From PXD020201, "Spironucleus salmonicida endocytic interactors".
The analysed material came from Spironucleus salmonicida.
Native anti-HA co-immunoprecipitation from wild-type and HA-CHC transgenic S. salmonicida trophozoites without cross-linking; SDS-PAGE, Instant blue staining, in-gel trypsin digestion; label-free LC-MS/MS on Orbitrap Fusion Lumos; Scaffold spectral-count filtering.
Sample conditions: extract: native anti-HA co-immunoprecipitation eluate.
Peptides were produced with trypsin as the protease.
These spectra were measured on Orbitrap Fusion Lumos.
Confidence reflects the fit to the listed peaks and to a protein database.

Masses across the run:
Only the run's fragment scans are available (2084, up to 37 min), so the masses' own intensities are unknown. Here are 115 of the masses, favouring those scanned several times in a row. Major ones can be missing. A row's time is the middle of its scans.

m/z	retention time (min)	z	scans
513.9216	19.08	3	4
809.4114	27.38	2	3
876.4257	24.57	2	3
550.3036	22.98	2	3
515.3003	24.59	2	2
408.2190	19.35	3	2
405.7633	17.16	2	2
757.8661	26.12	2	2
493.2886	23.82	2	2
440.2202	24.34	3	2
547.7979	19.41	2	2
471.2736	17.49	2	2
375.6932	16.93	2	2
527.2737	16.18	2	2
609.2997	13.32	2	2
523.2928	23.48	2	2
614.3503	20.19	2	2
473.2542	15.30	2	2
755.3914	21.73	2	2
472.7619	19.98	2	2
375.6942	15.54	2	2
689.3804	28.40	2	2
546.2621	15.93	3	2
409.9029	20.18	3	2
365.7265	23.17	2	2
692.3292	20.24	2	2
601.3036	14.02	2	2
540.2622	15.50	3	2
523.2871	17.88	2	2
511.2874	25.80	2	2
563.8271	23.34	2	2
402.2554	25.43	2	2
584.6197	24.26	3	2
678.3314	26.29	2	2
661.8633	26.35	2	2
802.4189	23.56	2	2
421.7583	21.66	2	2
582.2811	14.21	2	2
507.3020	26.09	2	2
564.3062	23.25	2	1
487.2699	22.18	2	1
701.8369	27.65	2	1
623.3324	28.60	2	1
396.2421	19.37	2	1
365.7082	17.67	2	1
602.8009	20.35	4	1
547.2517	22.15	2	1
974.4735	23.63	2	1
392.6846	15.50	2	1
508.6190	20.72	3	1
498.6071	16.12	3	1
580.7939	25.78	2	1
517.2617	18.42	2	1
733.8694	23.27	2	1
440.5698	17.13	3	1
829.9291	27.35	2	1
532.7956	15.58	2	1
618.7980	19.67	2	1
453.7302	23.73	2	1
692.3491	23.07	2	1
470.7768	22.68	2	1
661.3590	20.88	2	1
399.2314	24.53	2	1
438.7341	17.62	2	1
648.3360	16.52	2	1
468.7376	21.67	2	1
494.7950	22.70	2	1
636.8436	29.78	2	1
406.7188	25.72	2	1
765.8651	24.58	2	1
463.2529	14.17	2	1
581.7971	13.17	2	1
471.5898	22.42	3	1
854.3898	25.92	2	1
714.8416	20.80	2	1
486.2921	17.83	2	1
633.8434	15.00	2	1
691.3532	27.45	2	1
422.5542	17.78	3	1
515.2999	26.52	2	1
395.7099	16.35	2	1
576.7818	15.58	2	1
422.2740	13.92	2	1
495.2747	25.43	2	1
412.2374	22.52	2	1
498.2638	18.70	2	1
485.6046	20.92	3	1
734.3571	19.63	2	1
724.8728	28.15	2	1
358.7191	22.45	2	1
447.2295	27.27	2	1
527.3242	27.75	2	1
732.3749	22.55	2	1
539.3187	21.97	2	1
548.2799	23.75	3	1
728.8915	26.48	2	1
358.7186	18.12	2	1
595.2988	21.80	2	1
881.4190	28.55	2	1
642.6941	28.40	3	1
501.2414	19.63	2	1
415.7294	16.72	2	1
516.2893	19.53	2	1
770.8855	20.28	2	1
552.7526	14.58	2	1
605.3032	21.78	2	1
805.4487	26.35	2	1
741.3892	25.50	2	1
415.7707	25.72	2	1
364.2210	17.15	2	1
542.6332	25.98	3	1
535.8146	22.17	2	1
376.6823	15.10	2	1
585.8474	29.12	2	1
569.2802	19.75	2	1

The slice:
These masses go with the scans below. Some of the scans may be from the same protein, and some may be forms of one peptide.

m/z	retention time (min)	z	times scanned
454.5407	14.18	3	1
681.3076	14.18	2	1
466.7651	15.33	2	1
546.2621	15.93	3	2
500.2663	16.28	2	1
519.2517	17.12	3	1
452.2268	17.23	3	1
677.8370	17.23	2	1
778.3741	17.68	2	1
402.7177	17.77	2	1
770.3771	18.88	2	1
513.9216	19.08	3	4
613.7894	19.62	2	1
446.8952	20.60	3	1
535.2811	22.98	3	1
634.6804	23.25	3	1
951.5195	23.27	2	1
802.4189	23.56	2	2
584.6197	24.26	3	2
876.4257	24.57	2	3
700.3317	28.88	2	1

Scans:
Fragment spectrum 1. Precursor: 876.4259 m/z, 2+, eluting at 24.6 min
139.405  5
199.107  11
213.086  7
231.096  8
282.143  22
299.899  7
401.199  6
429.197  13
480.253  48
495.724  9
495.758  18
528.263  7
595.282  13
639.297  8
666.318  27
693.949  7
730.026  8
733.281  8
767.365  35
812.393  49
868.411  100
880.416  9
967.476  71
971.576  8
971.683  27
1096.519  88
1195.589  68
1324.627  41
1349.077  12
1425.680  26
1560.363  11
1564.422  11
Fragment assignments:
480.253 y4
595.282 y5
666.318 y6
767.365 y7
868.411 y8
967.476 y9
1096.519 y10
1195.589 y11
1324.627 y12
1425.680 y13
812.393 y15^2
199.107 PT internal
213.086 TE-H2O internal
231.096 TE internal
429.197 PTTE internal
528.263 PTTEV internal
Call: GAPTTEVEVTTADGTFR
Probability: 0.99
Other candidates: -

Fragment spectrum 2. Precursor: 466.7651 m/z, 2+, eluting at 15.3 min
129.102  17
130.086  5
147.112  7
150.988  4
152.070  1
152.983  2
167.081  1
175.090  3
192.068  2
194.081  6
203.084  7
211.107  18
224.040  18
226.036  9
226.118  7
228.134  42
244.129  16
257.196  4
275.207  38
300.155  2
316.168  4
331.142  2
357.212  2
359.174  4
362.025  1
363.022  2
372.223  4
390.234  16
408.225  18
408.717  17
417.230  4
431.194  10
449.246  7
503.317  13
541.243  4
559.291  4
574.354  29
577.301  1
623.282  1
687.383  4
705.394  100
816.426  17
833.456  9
Fragment assignments:
147.112 y1
275.207 y2
390.234 y3
503.317 y4
574.354 y5
705.394 y6
833.456 y7
417.230 y7^2
228.134 b2
359.174 b3
129.102 y1-H2O
130.086 y1-NH3
257.196 y2-H2O
372.223 y3-H2O
687.383 y6-H2O
816.426 y7-NH3
408.225 y7-H2O^2
408.717 y7-NH3^2
211.107 b2-NH3
175.090 MA-CO internal
203.084 MA internal
244.129 DK internal
300.155 AID internal
316.168 MAI internal
331.142 QMA internal
357.212 IDK internal
431.194 MAID internal
Call: VQMAIDKK
Probability: 0.99
Other candidates: -

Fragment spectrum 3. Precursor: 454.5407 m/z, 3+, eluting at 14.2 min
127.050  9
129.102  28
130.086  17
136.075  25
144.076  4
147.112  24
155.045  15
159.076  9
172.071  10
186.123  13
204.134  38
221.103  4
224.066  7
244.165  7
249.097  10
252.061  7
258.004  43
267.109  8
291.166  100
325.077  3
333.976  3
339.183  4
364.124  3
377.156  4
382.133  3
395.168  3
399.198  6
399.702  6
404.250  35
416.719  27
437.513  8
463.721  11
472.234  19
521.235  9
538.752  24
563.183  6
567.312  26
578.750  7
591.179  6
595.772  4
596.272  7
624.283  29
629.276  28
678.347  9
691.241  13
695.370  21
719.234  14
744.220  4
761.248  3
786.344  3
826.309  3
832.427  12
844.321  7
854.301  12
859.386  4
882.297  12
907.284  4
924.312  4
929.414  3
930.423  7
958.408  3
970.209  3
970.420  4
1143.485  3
Fragment assignments:
147.112 y1
204.134 y2
291.166 y3
404.250 y4
567.312 y5
695.370 y6
832.427 y7
416.719 y7^2
538.752 y9^2
595.772 y10^2
624.283 y11^2
172.071 b2
129.102 y1-H2O
130.086 y1-NH3
186.123 y2-H2O
678.347 y6-NH3
339.183 y6-H2O^2
472.234 y8-H2O^2
155.045 b2-NH3
144.076 a2
249.097 EH-H2O internal
267.109 EH internal
364.124 DEH-H2O internal
377.156 EHQ-H2O internal
382.133 DEH internal
395.168 EHQ internal
136.075 immonium Y
Call: NGNDEHQYISGK
Probability: 0.99
Other candidates: -

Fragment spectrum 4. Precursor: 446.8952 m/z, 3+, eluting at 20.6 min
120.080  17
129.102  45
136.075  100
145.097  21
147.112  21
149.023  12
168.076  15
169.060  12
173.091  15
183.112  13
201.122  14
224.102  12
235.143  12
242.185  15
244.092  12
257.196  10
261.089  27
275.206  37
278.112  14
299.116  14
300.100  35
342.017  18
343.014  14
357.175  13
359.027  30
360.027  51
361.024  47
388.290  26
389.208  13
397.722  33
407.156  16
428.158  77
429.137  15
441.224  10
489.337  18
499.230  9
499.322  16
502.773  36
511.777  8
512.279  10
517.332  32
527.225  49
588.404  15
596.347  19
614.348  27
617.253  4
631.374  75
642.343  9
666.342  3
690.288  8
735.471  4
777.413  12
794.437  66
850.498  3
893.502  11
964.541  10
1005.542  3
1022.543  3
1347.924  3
Fragment assignments:
147.112 y1
275.206 y2
388.290 y3
517.332 y4
631.374 y5
794.437 y6
397.722 y6^2
893.502 y7
1022.543 y8
511.777 y8^2
129.102 y1-H2O
257.196 y2-H2O
499.322 y4-H2O
614.348 y5-NH3
777.413 y6-NH3
389.208 y6-NH3^2
502.773 y8-H2O^2
168.076 b2-H2O
169.060 b2-NH3
299.116 b3-H2O
300.100 b3-NH3
428.158 b4-H2O
429.137 b4-NH3
527.225 b5-H2O
690.288 b6-H2O
242.185 LK internal
244.092 NE internal
261.089 ME internal
278.112 YN internal
357.175 NEL internal
407.156 YNE internal
136.075 immonium Y
512.279 y8^2 isotope
Call: QGMEVYNELKK
Probability: 0.99
Other candidates: -
Likely also present: TAAENDFVTLKK [z=3] - b2 173.091, y4 489.337, y5 588.404, y6 735.471, y7 850.498, y8 964.541

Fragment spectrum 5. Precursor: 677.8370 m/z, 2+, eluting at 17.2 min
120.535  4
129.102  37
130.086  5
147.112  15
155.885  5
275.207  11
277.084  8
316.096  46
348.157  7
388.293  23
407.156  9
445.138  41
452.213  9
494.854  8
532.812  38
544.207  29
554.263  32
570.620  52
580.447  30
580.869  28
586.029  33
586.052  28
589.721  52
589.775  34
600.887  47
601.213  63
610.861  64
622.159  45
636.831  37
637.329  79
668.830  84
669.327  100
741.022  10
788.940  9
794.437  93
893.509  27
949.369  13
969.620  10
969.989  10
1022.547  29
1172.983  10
Relative to scan 4, the neutral mass is about 16.00 Da heavier. The peaks in common include scan 4's y1, y2, y3, y6, y7 and y8.
Fragment assignments:
147.112 y1
275.207 y2
388.293 y3
794.437 y6
893.509 y7
1022.547 y8
129.102 y1-H2O
130.086 y1-NH3
316.096 b3-NH3
445.138 b4-NH3
544.207 b5-NH3
949.369 b8-H2O
668.830 precursor-H2O^2
669.327 precursor-NH3^2
407.156 YNE internal
Call: QGM[Oxidation]EVYNELKK
Probability: 0.99
Other candidates: -

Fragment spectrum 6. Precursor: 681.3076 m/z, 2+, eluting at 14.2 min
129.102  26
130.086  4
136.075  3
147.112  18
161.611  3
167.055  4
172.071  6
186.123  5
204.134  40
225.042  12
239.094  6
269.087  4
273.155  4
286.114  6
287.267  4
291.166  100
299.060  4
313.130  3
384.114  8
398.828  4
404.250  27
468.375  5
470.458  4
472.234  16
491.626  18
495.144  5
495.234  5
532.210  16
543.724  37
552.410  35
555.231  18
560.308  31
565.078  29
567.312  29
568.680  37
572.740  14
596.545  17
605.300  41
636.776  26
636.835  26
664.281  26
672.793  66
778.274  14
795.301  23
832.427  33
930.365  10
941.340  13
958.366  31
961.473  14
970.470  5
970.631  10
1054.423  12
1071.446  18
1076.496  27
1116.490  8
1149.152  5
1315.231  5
Same neutral mass as scan 3, in a different charge state and at about the same time. Shared peaks include that scan's b2, y1, y2, y3, y4, y5 and y7.
Fragment assignments:
147.112 y1
204.134 y2
291.166 y3
404.250 y4
567.312 y5
832.427 y7
961.473 y8
1076.496 y9
172.071 b2
286.114 b3
795.301 b7
958.366 b8
1071.446 b9
129.102 y1-H2O
130.086 y1-NH3
186.123 y2-H2O
273.155 y3-H2O
472.234 y8-H2O^2
269.087 b3-NH3
384.114 b4-NH3
778.274 b7-NH3
941.340 b8-NH3
1054.423 b9-NH3
930.365 a8
672.793 precursor-NH3^2
136.075 immonium Y
Call: NGNDEHQYISGK
Probability: 0.99
Other candidates: -

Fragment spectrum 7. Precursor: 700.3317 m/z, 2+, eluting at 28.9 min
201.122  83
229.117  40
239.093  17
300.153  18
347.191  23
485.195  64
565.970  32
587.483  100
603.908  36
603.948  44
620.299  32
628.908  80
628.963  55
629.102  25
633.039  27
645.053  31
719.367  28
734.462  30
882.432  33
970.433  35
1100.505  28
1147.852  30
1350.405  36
Fragment assignments:
347.191 y3
620.299 y5
719.367 y6
882.432 y7
1100.505 y9
229.117 b2
300.153 b3
201.122 a2
Call: DLAAM[Oxidation]YVSWAEK
Probability: 0.99
Other candidates: -

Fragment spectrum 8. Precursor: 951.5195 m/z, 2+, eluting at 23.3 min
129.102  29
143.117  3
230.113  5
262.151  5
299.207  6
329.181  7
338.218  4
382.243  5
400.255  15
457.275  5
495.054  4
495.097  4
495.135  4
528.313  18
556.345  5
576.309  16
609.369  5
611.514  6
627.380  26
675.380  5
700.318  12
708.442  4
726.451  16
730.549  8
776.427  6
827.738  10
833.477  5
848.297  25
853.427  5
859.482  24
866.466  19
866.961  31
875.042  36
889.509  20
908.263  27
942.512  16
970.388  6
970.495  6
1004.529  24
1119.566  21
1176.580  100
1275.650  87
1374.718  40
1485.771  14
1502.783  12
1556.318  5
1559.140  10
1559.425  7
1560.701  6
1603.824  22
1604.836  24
Fragment assignments:
262.151 y2
576.309 y5
675.380 y6
776.427 y7
889.509 y8
1004.529 y9
1119.566 y10
1176.580 y11
1275.650 y12
1374.718 y13
1502.783 y14
1603.824 y15
866.466 y16^2
299.207 b3
400.255 b4
528.313 b5
627.380 b6
726.451 b7
382.243 b4-H2O
609.369 b6-H2O
708.442 b7-H2O
143.117 a2
942.512 precursor-H2O^2
230.113 TQ internal
329.181 TQV internal
457.275 KTQV internal
866.961 y16^2 isotope
1604.836 y15 isotope
Call: GLKTQVVGDDLTVSQVSR
Probability: 0.99
Other candidates: -

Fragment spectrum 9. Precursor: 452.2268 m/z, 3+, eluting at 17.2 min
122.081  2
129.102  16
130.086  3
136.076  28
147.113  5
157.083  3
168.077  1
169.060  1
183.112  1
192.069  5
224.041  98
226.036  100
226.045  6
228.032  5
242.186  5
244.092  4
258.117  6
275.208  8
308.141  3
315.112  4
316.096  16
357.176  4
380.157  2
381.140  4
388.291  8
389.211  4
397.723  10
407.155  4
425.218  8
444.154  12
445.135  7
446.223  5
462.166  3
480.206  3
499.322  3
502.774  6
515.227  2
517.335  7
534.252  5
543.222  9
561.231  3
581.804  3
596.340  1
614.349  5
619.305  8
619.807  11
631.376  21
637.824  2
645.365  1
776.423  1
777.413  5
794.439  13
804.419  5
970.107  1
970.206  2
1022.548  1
Same neutral mass as scan 5, at another charge and at about the same time. The peaks in common include that scan's y1, y2, y3, y6 and y8.
Fragment assignments:
147.113 y1
275.208 y2
388.291 y3
517.335 y4
631.376 y5
794.439 y6
397.723 y6^2
1022.548 y8
462.166 b4
561.231 b5
129.102 y1-H2O
130.086 y1-NH3
499.322 y4-H2O
614.349 y5-NH3
776.423 y6-H2O
777.413 y6-NH3
389.211 y6-NH3^2
502.774 y8-H2O^2
168.077 b2-H2O
169.060 b2-NH3
315.112 b3-H2O
316.096 b3-NH3
444.154 b4-H2O
445.135 b4-NH3
543.222 b5-H2O
446.223 precursor-H2O^3
357.176 NEL internal
407.155 YNE internal
136.076 immonium Y
Call: QGM[Oxidation]EVYNELKK
Probability: 0.99
Other candidates: -

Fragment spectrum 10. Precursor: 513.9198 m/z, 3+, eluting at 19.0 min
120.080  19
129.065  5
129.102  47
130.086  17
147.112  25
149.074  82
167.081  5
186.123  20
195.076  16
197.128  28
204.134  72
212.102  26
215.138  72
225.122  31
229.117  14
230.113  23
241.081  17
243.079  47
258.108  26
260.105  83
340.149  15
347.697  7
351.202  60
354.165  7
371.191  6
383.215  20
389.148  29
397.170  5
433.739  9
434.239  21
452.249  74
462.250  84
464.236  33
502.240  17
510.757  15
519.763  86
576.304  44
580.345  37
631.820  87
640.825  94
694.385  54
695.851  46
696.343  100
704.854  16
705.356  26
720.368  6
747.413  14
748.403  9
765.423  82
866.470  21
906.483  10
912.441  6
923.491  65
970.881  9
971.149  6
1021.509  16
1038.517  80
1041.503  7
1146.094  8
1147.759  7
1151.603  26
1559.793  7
Fragment assignments:
147.112 y1
204.134 y2
351.202 y3
452.249 y4
580.345 y5
694.385 y6
347.697 y6^2
765.423 y7
383.215 y7^2
866.470 y8
433.739 y8^2
923.491 y9
462.250 y9^2
1038.517 y10
519.763 y10^2
1151.603 y11
576.304 y11^2
640.825 y12^2
704.854 y13^2
260.105 b2
389.148 b3
129.102 y1-H2O
130.086 y1-NH3
186.123 y2-H2O
434.239 y4-H2O
747.413 y7-H2O
748.403 y7-NH3
510.757 y10-H2O^2
631.820 y12-H2O^2
695.851 y13-H2O^2
696.343 y13-NH3^2
243.079 b2-NH3
212.102 GTA-H2O internal
229.117 LD internal
230.113 GTA internal
258.108 QE internal
371.191 QEL internal
120.080 immonium F
705.356 y13^2 isotope
Call: MQELDGTANKTFGK
Probability: 0.99
Other candidates: -

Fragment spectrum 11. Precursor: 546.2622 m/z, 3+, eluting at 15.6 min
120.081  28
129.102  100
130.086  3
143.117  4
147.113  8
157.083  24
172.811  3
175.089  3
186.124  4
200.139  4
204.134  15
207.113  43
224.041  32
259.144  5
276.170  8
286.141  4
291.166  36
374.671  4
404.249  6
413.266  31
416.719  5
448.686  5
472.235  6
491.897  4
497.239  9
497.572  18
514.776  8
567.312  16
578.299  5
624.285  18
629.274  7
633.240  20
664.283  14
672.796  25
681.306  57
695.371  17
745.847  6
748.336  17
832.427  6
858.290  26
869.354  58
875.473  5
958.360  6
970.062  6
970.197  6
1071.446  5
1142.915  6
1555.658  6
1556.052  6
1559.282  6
Compared with scan 6, the neutral mass is about 275.16 Da heavier. Shared peaks include scan 6's y1, y2, y3, y4, y5 and y7.
Fragment assignments:
147.113 y1
204.134 y2
291.166 y3
404.249 y4
567.312 y5
695.371 y6
832.427 y7
416.719 y7^2
624.285 y11^2
681.306 y12^2
497.239 y13^3
276.170 b2
129.102 y1-H2O
130.086 y1-NH3
186.124 y2-H2O
472.235 y8-H2O^2
672.796 y12-NH3^2
259.144 b2-NH3
120.081 immonium F
Call: FKNGNDEHQYISGK
Probability: 0.99
Other candidates: -

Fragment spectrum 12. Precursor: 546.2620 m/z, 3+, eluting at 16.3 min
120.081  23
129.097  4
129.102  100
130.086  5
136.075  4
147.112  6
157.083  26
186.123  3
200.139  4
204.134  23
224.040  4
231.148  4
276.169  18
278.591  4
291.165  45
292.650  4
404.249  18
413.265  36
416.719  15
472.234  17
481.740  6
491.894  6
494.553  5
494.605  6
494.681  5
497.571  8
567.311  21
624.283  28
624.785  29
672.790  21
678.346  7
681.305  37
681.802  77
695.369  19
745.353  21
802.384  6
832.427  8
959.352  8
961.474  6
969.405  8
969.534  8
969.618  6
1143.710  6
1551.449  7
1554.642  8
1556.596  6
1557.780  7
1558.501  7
The same precursor as scan 11. The peaks in common include that scan's y3, y4, y5, y6, y7, y7^2, y11^2 and y12^2.
Fragment assignments:
147.112 y1
204.134 y2
291.165 y3
404.249 y4
567.311 y5
695.369 y6
832.427 y7
416.719 y7^2
961.474 y8
624.283 y11^2
681.305 y12^2
745.353 y13^2
276.169 b2
129.102 y1-H2O
130.086 y1-NH3
186.123 y2-H2O
678.346 y6-NH3
472.234 y8-H2O^2
672.790 y12-NH3^2
120.081 immonium F
136.075 immonium Y
624.785 y11^2 isotope
Call: FKNGNDEHQYISGK
Probability: 0.99
Other candidates: -

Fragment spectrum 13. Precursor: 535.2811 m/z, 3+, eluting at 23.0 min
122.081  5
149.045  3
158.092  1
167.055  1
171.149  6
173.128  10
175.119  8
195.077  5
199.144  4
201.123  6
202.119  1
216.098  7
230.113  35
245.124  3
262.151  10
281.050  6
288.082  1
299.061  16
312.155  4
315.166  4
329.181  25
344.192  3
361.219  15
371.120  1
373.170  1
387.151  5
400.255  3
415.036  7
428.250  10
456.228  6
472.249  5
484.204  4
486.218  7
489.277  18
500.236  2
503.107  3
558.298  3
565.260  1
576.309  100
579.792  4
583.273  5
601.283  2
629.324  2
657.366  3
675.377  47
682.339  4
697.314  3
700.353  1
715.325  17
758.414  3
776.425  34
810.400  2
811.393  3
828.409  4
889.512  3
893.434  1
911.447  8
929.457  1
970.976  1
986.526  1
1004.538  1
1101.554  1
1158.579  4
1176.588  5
Compared with scan 8, this peptide measures about 298.20 Da lighter. Recurring here: scan 8's y2, y5, y6, y7, y8, y9 and y11. Moved by the same mass: that scan's b5 to 230.113 (b2 here), b6 to 329.181 (b3 here), b7 to 428.250 (b4 here).
Fragment assignments:
175.119 y1
262.151 y2
361.219 y3
489.277 y4
576.309 y5
675.377 y6
776.425 y7
889.512 y8
1004.538 y9
1176.588 y11
230.113 b2
329.181 b3
428.250 b4
715.325 b7
828.409 b8
929.457 b9
158.092 y1-NH3
245.124 y2-NH3
344.192 y3-NH3
472.249 y4-NH3
558.298 y5-H2O
657.366 y6-H2O
758.414 y7-H2O
986.526 y9-H2O
1101.554 y10-H2O
1158.579 y11-H2O
579.792 y11-H2O^2
629.324 y12-H2O^2
312.155 b3-NH3
583.273 b6-NH3
697.314 b7-H2O
810.400 b8-H2O
911.447 b9-H2O
202.119 a2
400.255 a4
171.149 VV-CO internal
173.128 TV-CO internal
199.144 VV internal
201.123 TV internal
216.098 SQ internal
288.082 GDD internal
315.166 VSQ internal
387.151 VGDD internal
Call: TQVVGDDLTVSQVSR
Probability: 0.99
Other candidates: -

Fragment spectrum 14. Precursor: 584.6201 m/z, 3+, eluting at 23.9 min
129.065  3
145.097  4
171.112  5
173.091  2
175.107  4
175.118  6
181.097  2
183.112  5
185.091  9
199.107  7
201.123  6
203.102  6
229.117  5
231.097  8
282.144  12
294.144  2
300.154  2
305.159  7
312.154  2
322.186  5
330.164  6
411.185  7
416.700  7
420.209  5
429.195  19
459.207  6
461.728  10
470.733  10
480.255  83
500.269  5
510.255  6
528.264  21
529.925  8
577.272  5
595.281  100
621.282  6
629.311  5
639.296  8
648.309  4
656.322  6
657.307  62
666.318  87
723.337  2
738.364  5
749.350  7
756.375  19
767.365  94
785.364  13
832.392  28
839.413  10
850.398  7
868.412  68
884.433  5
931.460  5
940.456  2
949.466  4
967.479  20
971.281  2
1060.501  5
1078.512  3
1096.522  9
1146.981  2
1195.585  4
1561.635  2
Same neutral mass as scan 1, in a different charge state. Shared peaks include that scan's y4, y5, y6, y7, y8, y9, y10 and y11.
Fragment assignments:
175.118 y1
322.186 y2
480.255 y4
595.281 y5
666.318 y6
767.365 y7
868.412 y8
967.479 y9
1096.522 y10
1195.585 y11
129.065 b2
656.322 b7
785.364 b8
884.433 b9
305.159 y2-NH3
577.272 y5-H2O
648.309 y6-H2O
749.350 y7-H2O
850.398 y8-H2O
949.466 y9-H2O
1078.512 y10-H2O
145.097 TA-CO internal
171.112 PT-CO internal
173.091 TA internal
175.107 TT-CO internal
181.097 PT-H2O internal
183.112 VT-H2O internal
185.091 TT-H2O internal
199.107 PT internal
201.123 VT internal
203.102 TT internal
229.117 EV internal
231.097 TE internal
282.144 PTT-H2O internal
300.154 PTT internal
312.154 TEV-H2O internal
330.164 TEV internal
429.195 PTTE internal
459.207 TEVE internal
528.264 PTTEV internal
657.307 PTTEVE internal
Call: GAPTTEVEVTTADGTFR
Probability: 0.99
Other candidates: -

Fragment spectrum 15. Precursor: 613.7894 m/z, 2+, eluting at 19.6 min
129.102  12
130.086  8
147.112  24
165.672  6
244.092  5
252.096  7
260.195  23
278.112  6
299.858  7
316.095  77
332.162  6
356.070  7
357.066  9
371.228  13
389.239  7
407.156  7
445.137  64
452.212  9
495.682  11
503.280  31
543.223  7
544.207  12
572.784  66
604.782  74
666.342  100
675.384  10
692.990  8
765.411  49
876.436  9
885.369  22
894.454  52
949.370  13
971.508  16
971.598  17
Relative to scan 9, the neutral mass is about 128.09 Da lighter. Recurring here: scan 9's y1. Shifted by that mass: that scan's y3 to 260.195 (y2 here), y4 to 389.239 (y3 here), y5 to 503.280 (y4 here), y6 to 666.342 (y5 here), y8 to 894.454 (y7 here).
Fragment assignments:
147.112 y1
260.195 y2
389.239 y3
503.280 y4
666.342 y5
765.411 y6
894.454 y7
129.102 y1-H2O
130.086 y1-NH3
371.228 y3-H2O
876.436 y7-H2O
316.095 b3-NH3
445.137 b4-NH3
543.223 b5-H2O
544.207 b5-NH3
949.370 b8-H2O
604.782 precursor-H2O^2
244.092 NE internal
278.112 YN internal
407.156 YNE internal
Call: QGM[Oxidation]EVYNELK
Probability: 0.99
Other candidates: -

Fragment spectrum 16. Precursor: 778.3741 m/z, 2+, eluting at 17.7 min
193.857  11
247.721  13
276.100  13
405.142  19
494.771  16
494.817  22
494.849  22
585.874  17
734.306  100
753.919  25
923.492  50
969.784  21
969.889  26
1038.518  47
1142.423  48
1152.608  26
Against scan 10, this peptide measures about 16.00 Da heavier. Recurring here: that scan's y9 and y10. Shifted by that mass: scan 10's b2 to 276.100, b3 to 405.142.
Fragment assignments:
923.492 y9
1038.518 y10
276.100 b2
405.142 b3
Call: M[Oxidation]QELDGTANKTFGK
Probability: 0.90
Other candidates: -

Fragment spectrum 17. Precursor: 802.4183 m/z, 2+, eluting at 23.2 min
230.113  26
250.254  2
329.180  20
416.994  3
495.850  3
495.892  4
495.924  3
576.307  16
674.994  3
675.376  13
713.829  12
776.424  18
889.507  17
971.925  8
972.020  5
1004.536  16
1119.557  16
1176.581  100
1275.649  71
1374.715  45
Same neutral mass as scan 13, in a different charge state and at about the same time. Recurring here: that scan's b2, b3, y5, y6, y7, y8, y9 and y11.
Fragment assignments:
576.307 y5
675.376 y6
776.424 y7
889.507 y8
1004.536 y9
1119.557 y10
1176.581 y11
1275.649 y12
1374.715 y13
230.113 b2
329.180 b3
Call: TQVVGDDLTVSQVSR
Probability: 0.99
Other candidates: -

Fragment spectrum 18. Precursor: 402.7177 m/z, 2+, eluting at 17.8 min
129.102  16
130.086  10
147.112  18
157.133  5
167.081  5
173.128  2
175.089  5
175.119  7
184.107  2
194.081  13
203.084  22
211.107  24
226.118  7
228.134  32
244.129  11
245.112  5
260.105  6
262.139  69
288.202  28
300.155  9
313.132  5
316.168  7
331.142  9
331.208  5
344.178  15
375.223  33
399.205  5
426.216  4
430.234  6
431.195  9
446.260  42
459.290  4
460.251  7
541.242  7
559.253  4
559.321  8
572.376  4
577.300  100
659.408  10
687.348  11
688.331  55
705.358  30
Relative to scan 2, this peptide measures about 128.09 Da lighter. Recurring here: that scan's b2 and y1. Moved by the same mass: scan 2's y3 to 262.139 (y2 here), y4 to 375.223 (y3 here), y5 to 446.260 (y4 here), y6 to 577.300 (y5 here), y7 to 705.358 (y6 here).
Fragment assignments:
147.112 y1
262.139 y2
375.223 y3
446.260 y4
577.300 y5
705.358 y6
228.134 b2
129.102 y1-H2O
130.086 y1-NH3
244.129 y2-H2O
245.112 y2-NH3
687.348 y6-H2O
688.331 y6-NH3
344.178 y6-H2O^2
211.107 b2-NH3
175.089 MA-CO internal
203.084 MA internal
260.105 QM internal
300.155 AID internal
316.168 MAI internal
331.142 QMA internal
431.195 MAID internal
Call: VQMAIDK
Probability: 0.99
Other candidates: -

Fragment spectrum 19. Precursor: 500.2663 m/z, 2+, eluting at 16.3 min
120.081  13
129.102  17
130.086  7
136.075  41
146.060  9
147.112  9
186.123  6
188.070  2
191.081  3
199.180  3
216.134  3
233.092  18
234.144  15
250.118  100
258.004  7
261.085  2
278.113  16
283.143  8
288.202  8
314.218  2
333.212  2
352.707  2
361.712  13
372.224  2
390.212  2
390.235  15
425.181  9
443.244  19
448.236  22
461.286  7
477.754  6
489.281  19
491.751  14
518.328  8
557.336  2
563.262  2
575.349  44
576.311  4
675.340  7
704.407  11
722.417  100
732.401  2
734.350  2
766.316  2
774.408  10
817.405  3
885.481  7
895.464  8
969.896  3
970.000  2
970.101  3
Fragment assignments:
147.112 y1
234.144 y2
333.212 y3
390.235 y4
518.328 y5
575.349 y6
722.417 y7
361.712 y7^2
885.481 y8
443.244 y8^2
278.113 b2
425.181 b3
129.102 y1-H2O
130.086 y1-NH3
216.134 y2-H2O
372.224 y4-H2O
557.336 y6-H2O
704.407 y7-H2O
352.707 y7-H2O^2
261.085 b2-NH3
250.118 a2
491.751 precursor-NH3^2
186.123 GK internal
390.212 FGKG internal
120.081 immonium F
136.075 immonium Y
Call: NYFGKGVSK
Probability: 0.99
Other candidates: -

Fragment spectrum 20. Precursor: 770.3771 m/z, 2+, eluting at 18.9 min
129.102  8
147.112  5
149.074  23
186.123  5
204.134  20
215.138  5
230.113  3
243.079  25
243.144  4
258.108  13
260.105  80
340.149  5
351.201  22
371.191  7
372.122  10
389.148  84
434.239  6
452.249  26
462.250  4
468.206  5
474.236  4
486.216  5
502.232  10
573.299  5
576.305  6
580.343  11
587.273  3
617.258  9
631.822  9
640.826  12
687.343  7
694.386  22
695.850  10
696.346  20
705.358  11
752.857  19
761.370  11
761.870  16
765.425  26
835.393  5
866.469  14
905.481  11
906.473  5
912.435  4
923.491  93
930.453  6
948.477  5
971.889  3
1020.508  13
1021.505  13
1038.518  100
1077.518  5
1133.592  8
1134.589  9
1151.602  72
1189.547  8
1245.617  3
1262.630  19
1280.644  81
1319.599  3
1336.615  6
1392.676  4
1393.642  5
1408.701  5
The same neutral mass as scan 10, in a different charge state and at about the same time. Recurring here: scan 10's y7, y8, y9, y9^2, y10, y11, y11^2 and y12^2.
Fragment assignments:
147.112 y1
204.134 y2
351.201 y3
452.249 y4
580.343 y5
694.386 y6
765.425 y7
866.469 y8
923.491 y9
462.250 y9^2
1038.518 y10
1151.602 y11
576.305 y11^2
1280.644 y12
640.826 y12^2
1408.701 y13
260.105 b2
389.148 b3
502.232 b4
617.258 b5
1189.547 b11
1336.615 b12
1393.642 b13
129.102 y1-H2O
186.123 y2-H2O
434.239 y4-H2O
905.481 y9-H2O
906.473 y9-NH3
1020.508 y10-H2O
1133.592 y11-H2O
1262.630 y12-H2O
631.822 y12-H2O^2
695.850 y13-H2O^2
696.346 y13-NH3^2
243.079 b2-NH3
372.122 b3-NH3
1319.599 b12-NH3
474.236 a4
761.370 precursor-H2O^2
230.113 GTA internal
243.144 NK internal
258.108 QE internal
371.191 QEL internal
486.216 QELD internal
761.870 precursor-H2O^2 isotope
1021.505 y10-H2O isotope
1134.589 y11-H2O isotope
Call: MQELDGTANKTFGK
Probability: 0.99
Other candidates: -

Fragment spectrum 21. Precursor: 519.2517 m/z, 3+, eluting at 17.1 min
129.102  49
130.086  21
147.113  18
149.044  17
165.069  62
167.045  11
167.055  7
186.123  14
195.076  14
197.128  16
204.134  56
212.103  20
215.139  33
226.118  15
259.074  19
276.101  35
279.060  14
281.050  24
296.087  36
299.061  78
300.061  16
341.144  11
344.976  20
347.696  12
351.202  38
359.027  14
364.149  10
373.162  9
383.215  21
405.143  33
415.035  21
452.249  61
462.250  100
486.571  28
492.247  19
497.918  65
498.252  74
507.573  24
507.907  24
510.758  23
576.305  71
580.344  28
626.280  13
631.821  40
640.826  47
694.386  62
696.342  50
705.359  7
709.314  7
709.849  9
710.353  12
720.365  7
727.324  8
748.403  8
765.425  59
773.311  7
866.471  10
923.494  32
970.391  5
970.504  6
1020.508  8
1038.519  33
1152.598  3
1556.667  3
The same neutral mass as scan 16, at another charge. The peaks in common include scan 16's b2, b3, y9 and y10.
Fragment assignments:
147.113 y1
204.134 y2
351.202 y3
452.249 y4
580.344 y5
694.386 y6
347.696 y6^2
765.425 y7
383.215 y7^2
866.471 y8
923.494 y9
462.250 y9^2
1038.519 y10
576.305 y11^2
640.826 y12^2
276.101 b2
405.143 b3
129.102 y1-H2O
130.086 y1-NH3
186.123 y2-H2O
748.403 y7-NH3
1020.508 y10-H2O
510.758 y10-H2O^2
631.821 y12-H2O^2
696.342 y13-NH3^2
212.103 b2-CH4SO
259.074 b2-NH3
341.144 b3-CH4SO
626.280 b6-CH4SO
727.324 b7-CH4SO
773.311 b7-H2O
497.918 precursor-CH4SO^3
498.252 precursor-CH4SO^3 isotope
Call: M[Oxidation]QELDGTANKTFGK
Probability: 0.99
Other candidates: -

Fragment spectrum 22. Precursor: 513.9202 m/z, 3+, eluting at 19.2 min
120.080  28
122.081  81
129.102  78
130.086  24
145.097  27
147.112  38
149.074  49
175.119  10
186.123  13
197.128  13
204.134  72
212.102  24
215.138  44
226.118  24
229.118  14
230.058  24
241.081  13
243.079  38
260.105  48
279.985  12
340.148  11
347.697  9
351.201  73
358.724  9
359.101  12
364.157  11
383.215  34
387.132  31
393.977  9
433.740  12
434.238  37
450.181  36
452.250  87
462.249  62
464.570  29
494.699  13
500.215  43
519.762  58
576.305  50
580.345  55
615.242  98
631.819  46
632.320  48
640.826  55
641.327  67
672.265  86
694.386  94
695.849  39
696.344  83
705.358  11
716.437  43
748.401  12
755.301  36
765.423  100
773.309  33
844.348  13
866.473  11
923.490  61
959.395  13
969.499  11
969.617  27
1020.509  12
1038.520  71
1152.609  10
The same neutral mass as scan 20, in a different charge state and at about the same time. Shared peaks include that scan's y6, y7, y8, y9, y9^2, y10, y11^2 and y12^2.
Fragment assignments:
147.112 y1
204.134 y2
351.201 y3
452.250 y4
580.345 y5
694.386 y6
347.697 y6^2
765.423 y7
383.215 y7^2
866.473 y8
433.740 y8^2
923.490 y9
462.249 y9^2
1038.520 y10
519.762 y10^2
576.305 y11^2
640.826 y12^2
260.105 b2
129.102 y1-H2O
130.086 y1-NH3
186.123 y2-H2O
434.238 y4-H2O
748.401 y7-NH3
1020.509 y10-H2O
631.819 y12-H2O^2
695.849 y13-H2O^2
696.344 y13-NH3^2
243.079 b2-NH3
229.118 LD internal
120.080 immonium F
632.320 y12-H2O^2 isotope
641.327 y12^2 isotope
Call: MQELDGTANKTFGK
Probability: 0.99
Other candidates: -

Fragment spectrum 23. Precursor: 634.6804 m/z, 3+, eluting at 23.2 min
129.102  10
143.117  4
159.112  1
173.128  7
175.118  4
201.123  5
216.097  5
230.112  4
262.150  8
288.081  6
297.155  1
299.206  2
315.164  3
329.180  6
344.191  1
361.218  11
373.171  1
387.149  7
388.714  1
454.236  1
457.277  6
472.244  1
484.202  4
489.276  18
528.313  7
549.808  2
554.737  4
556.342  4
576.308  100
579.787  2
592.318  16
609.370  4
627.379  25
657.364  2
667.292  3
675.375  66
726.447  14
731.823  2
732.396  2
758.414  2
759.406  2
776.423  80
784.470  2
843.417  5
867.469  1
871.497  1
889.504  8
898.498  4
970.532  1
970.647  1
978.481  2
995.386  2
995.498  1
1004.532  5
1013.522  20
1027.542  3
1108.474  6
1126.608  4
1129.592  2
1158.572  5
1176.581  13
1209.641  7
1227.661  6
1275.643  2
The same neutral mass as scan 8, in a different charge state and at about the same time. Shared peaks include that scan's y2, y5, y6, y7, y8, y9, y11 and y12.
Fragment assignments:
175.118 y1
262.150 y2
361.218 y3
489.276 y4
576.308 y5
675.375 y6
776.423 y7
388.714 y7^2
889.504 y8
1004.532 y9
1176.581 y11
1275.643 y12
299.206 b3
528.313 b5
627.379 b6
726.447 b7
898.498 b9
1013.522 b10
1126.608 b11
1227.661 b12
344.191 y3-NH3
657.364 y6-H2O
758.414 y7-H2O
871.497 y8-H2O
1158.572 y11-H2O
579.787 y11-H2O^2
609.370 b6-H2O
1209.641 b12-H2O
143.117 a2
173.128 TV-CO internal
201.123 TV internal
216.097 SQ internal
230.112 TQ internal
288.081 GDD internal
297.155 VSQ-H2O internal
315.164 VSQ internal
329.180 TQV internal
387.149 VGDD internal
457.277 KTQV internal
Call: GLKTQVVGDDLTVSQVSR
Probability: 0.99
Other candidates: -

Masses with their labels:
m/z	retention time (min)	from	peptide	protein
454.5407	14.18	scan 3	NGNDEHQYISGK	phosphopyruvate hydratase (V6LEX0)
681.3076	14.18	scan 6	NGNDEHQYISGK	phosphopyruvate hydratase (V6LEX0)
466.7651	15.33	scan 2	VQMAIDKK	phosphopyruvate hydratase (V6LEX0)
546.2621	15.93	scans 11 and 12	FKNGNDEHQYISGK	phosphopyruvate hydratase (V6LEX0)
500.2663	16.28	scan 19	NYFGKGVSK	phosphopyruvate hydratase (V6LEX0)
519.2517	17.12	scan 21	M[Oxidation]QELDGTANKTFGK	phosphopyruvate hydratase (V6LEX0)
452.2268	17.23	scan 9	QGM[Oxidation]EVYNELKK	phosphopyruvate hydratase (V6LEX0)
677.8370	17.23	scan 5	QGM[Oxidation]EVYNELKK	phosphopyruvate hydratase (V6LEX0)
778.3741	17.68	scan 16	M[Oxidation]QELDGTANKTFGK	phosphopyruvate hydratase (V6LEX0)
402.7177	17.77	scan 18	VQMAIDK	phosphopyruvate hydratase (V6LEX0)
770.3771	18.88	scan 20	MQELDGTANKTFGK	phosphopyruvate hydratase (V6LEX0)
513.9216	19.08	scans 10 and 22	MQELDGTANKTFGK	phosphopyruvate hydratase (V6LEX0)
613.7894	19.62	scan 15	QGM[Oxidation]EVYNELK	phosphopyruvate hydratase (V6LEX0)
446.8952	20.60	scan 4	QGMEVYNELKK	phosphopyruvate hydratase (V6LEX0)
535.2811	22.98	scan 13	TQVVGDDLTVSQVSR	phosphopyruvate hydratase (V6LEX0)
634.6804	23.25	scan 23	GLKTQVVGDDLTVSQVSR	phosphopyruvate hydratase (V6LEX0)
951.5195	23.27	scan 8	GLKTQVVGDDLTVSQVSR	phosphopyruvate hydratase (V6LEX0)
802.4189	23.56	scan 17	TQVVGDDLTVSQVSR	phosphopyruvate hydratase (V6LEX0)
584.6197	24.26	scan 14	GAPTTEVEVTTADGTFR	phosphopyruvate hydratase (V6LEX0)
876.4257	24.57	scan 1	GAPTTEVEVTTADGTFR	phosphopyruvate hydratase (V6LEX0)
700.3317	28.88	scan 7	DLAAM[Oxidation]YVSWAEK	phosphopyruvate hydratase (V6LEX0)

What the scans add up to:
- Scans 1, 2, 3, 4, 5, 6, 7, 8, 9, 10, 11, 12, 13, 14, 15, 16, 17, 18, 19, 20, 21, 22 and 23: 12 peptides of phosphopyruvate hydratase (SS50377_18523, V6LEX0). These scans cover residues 17-33, 57-65, 93-106, 185-195, 264-289 and 318-343 of its 435 residues.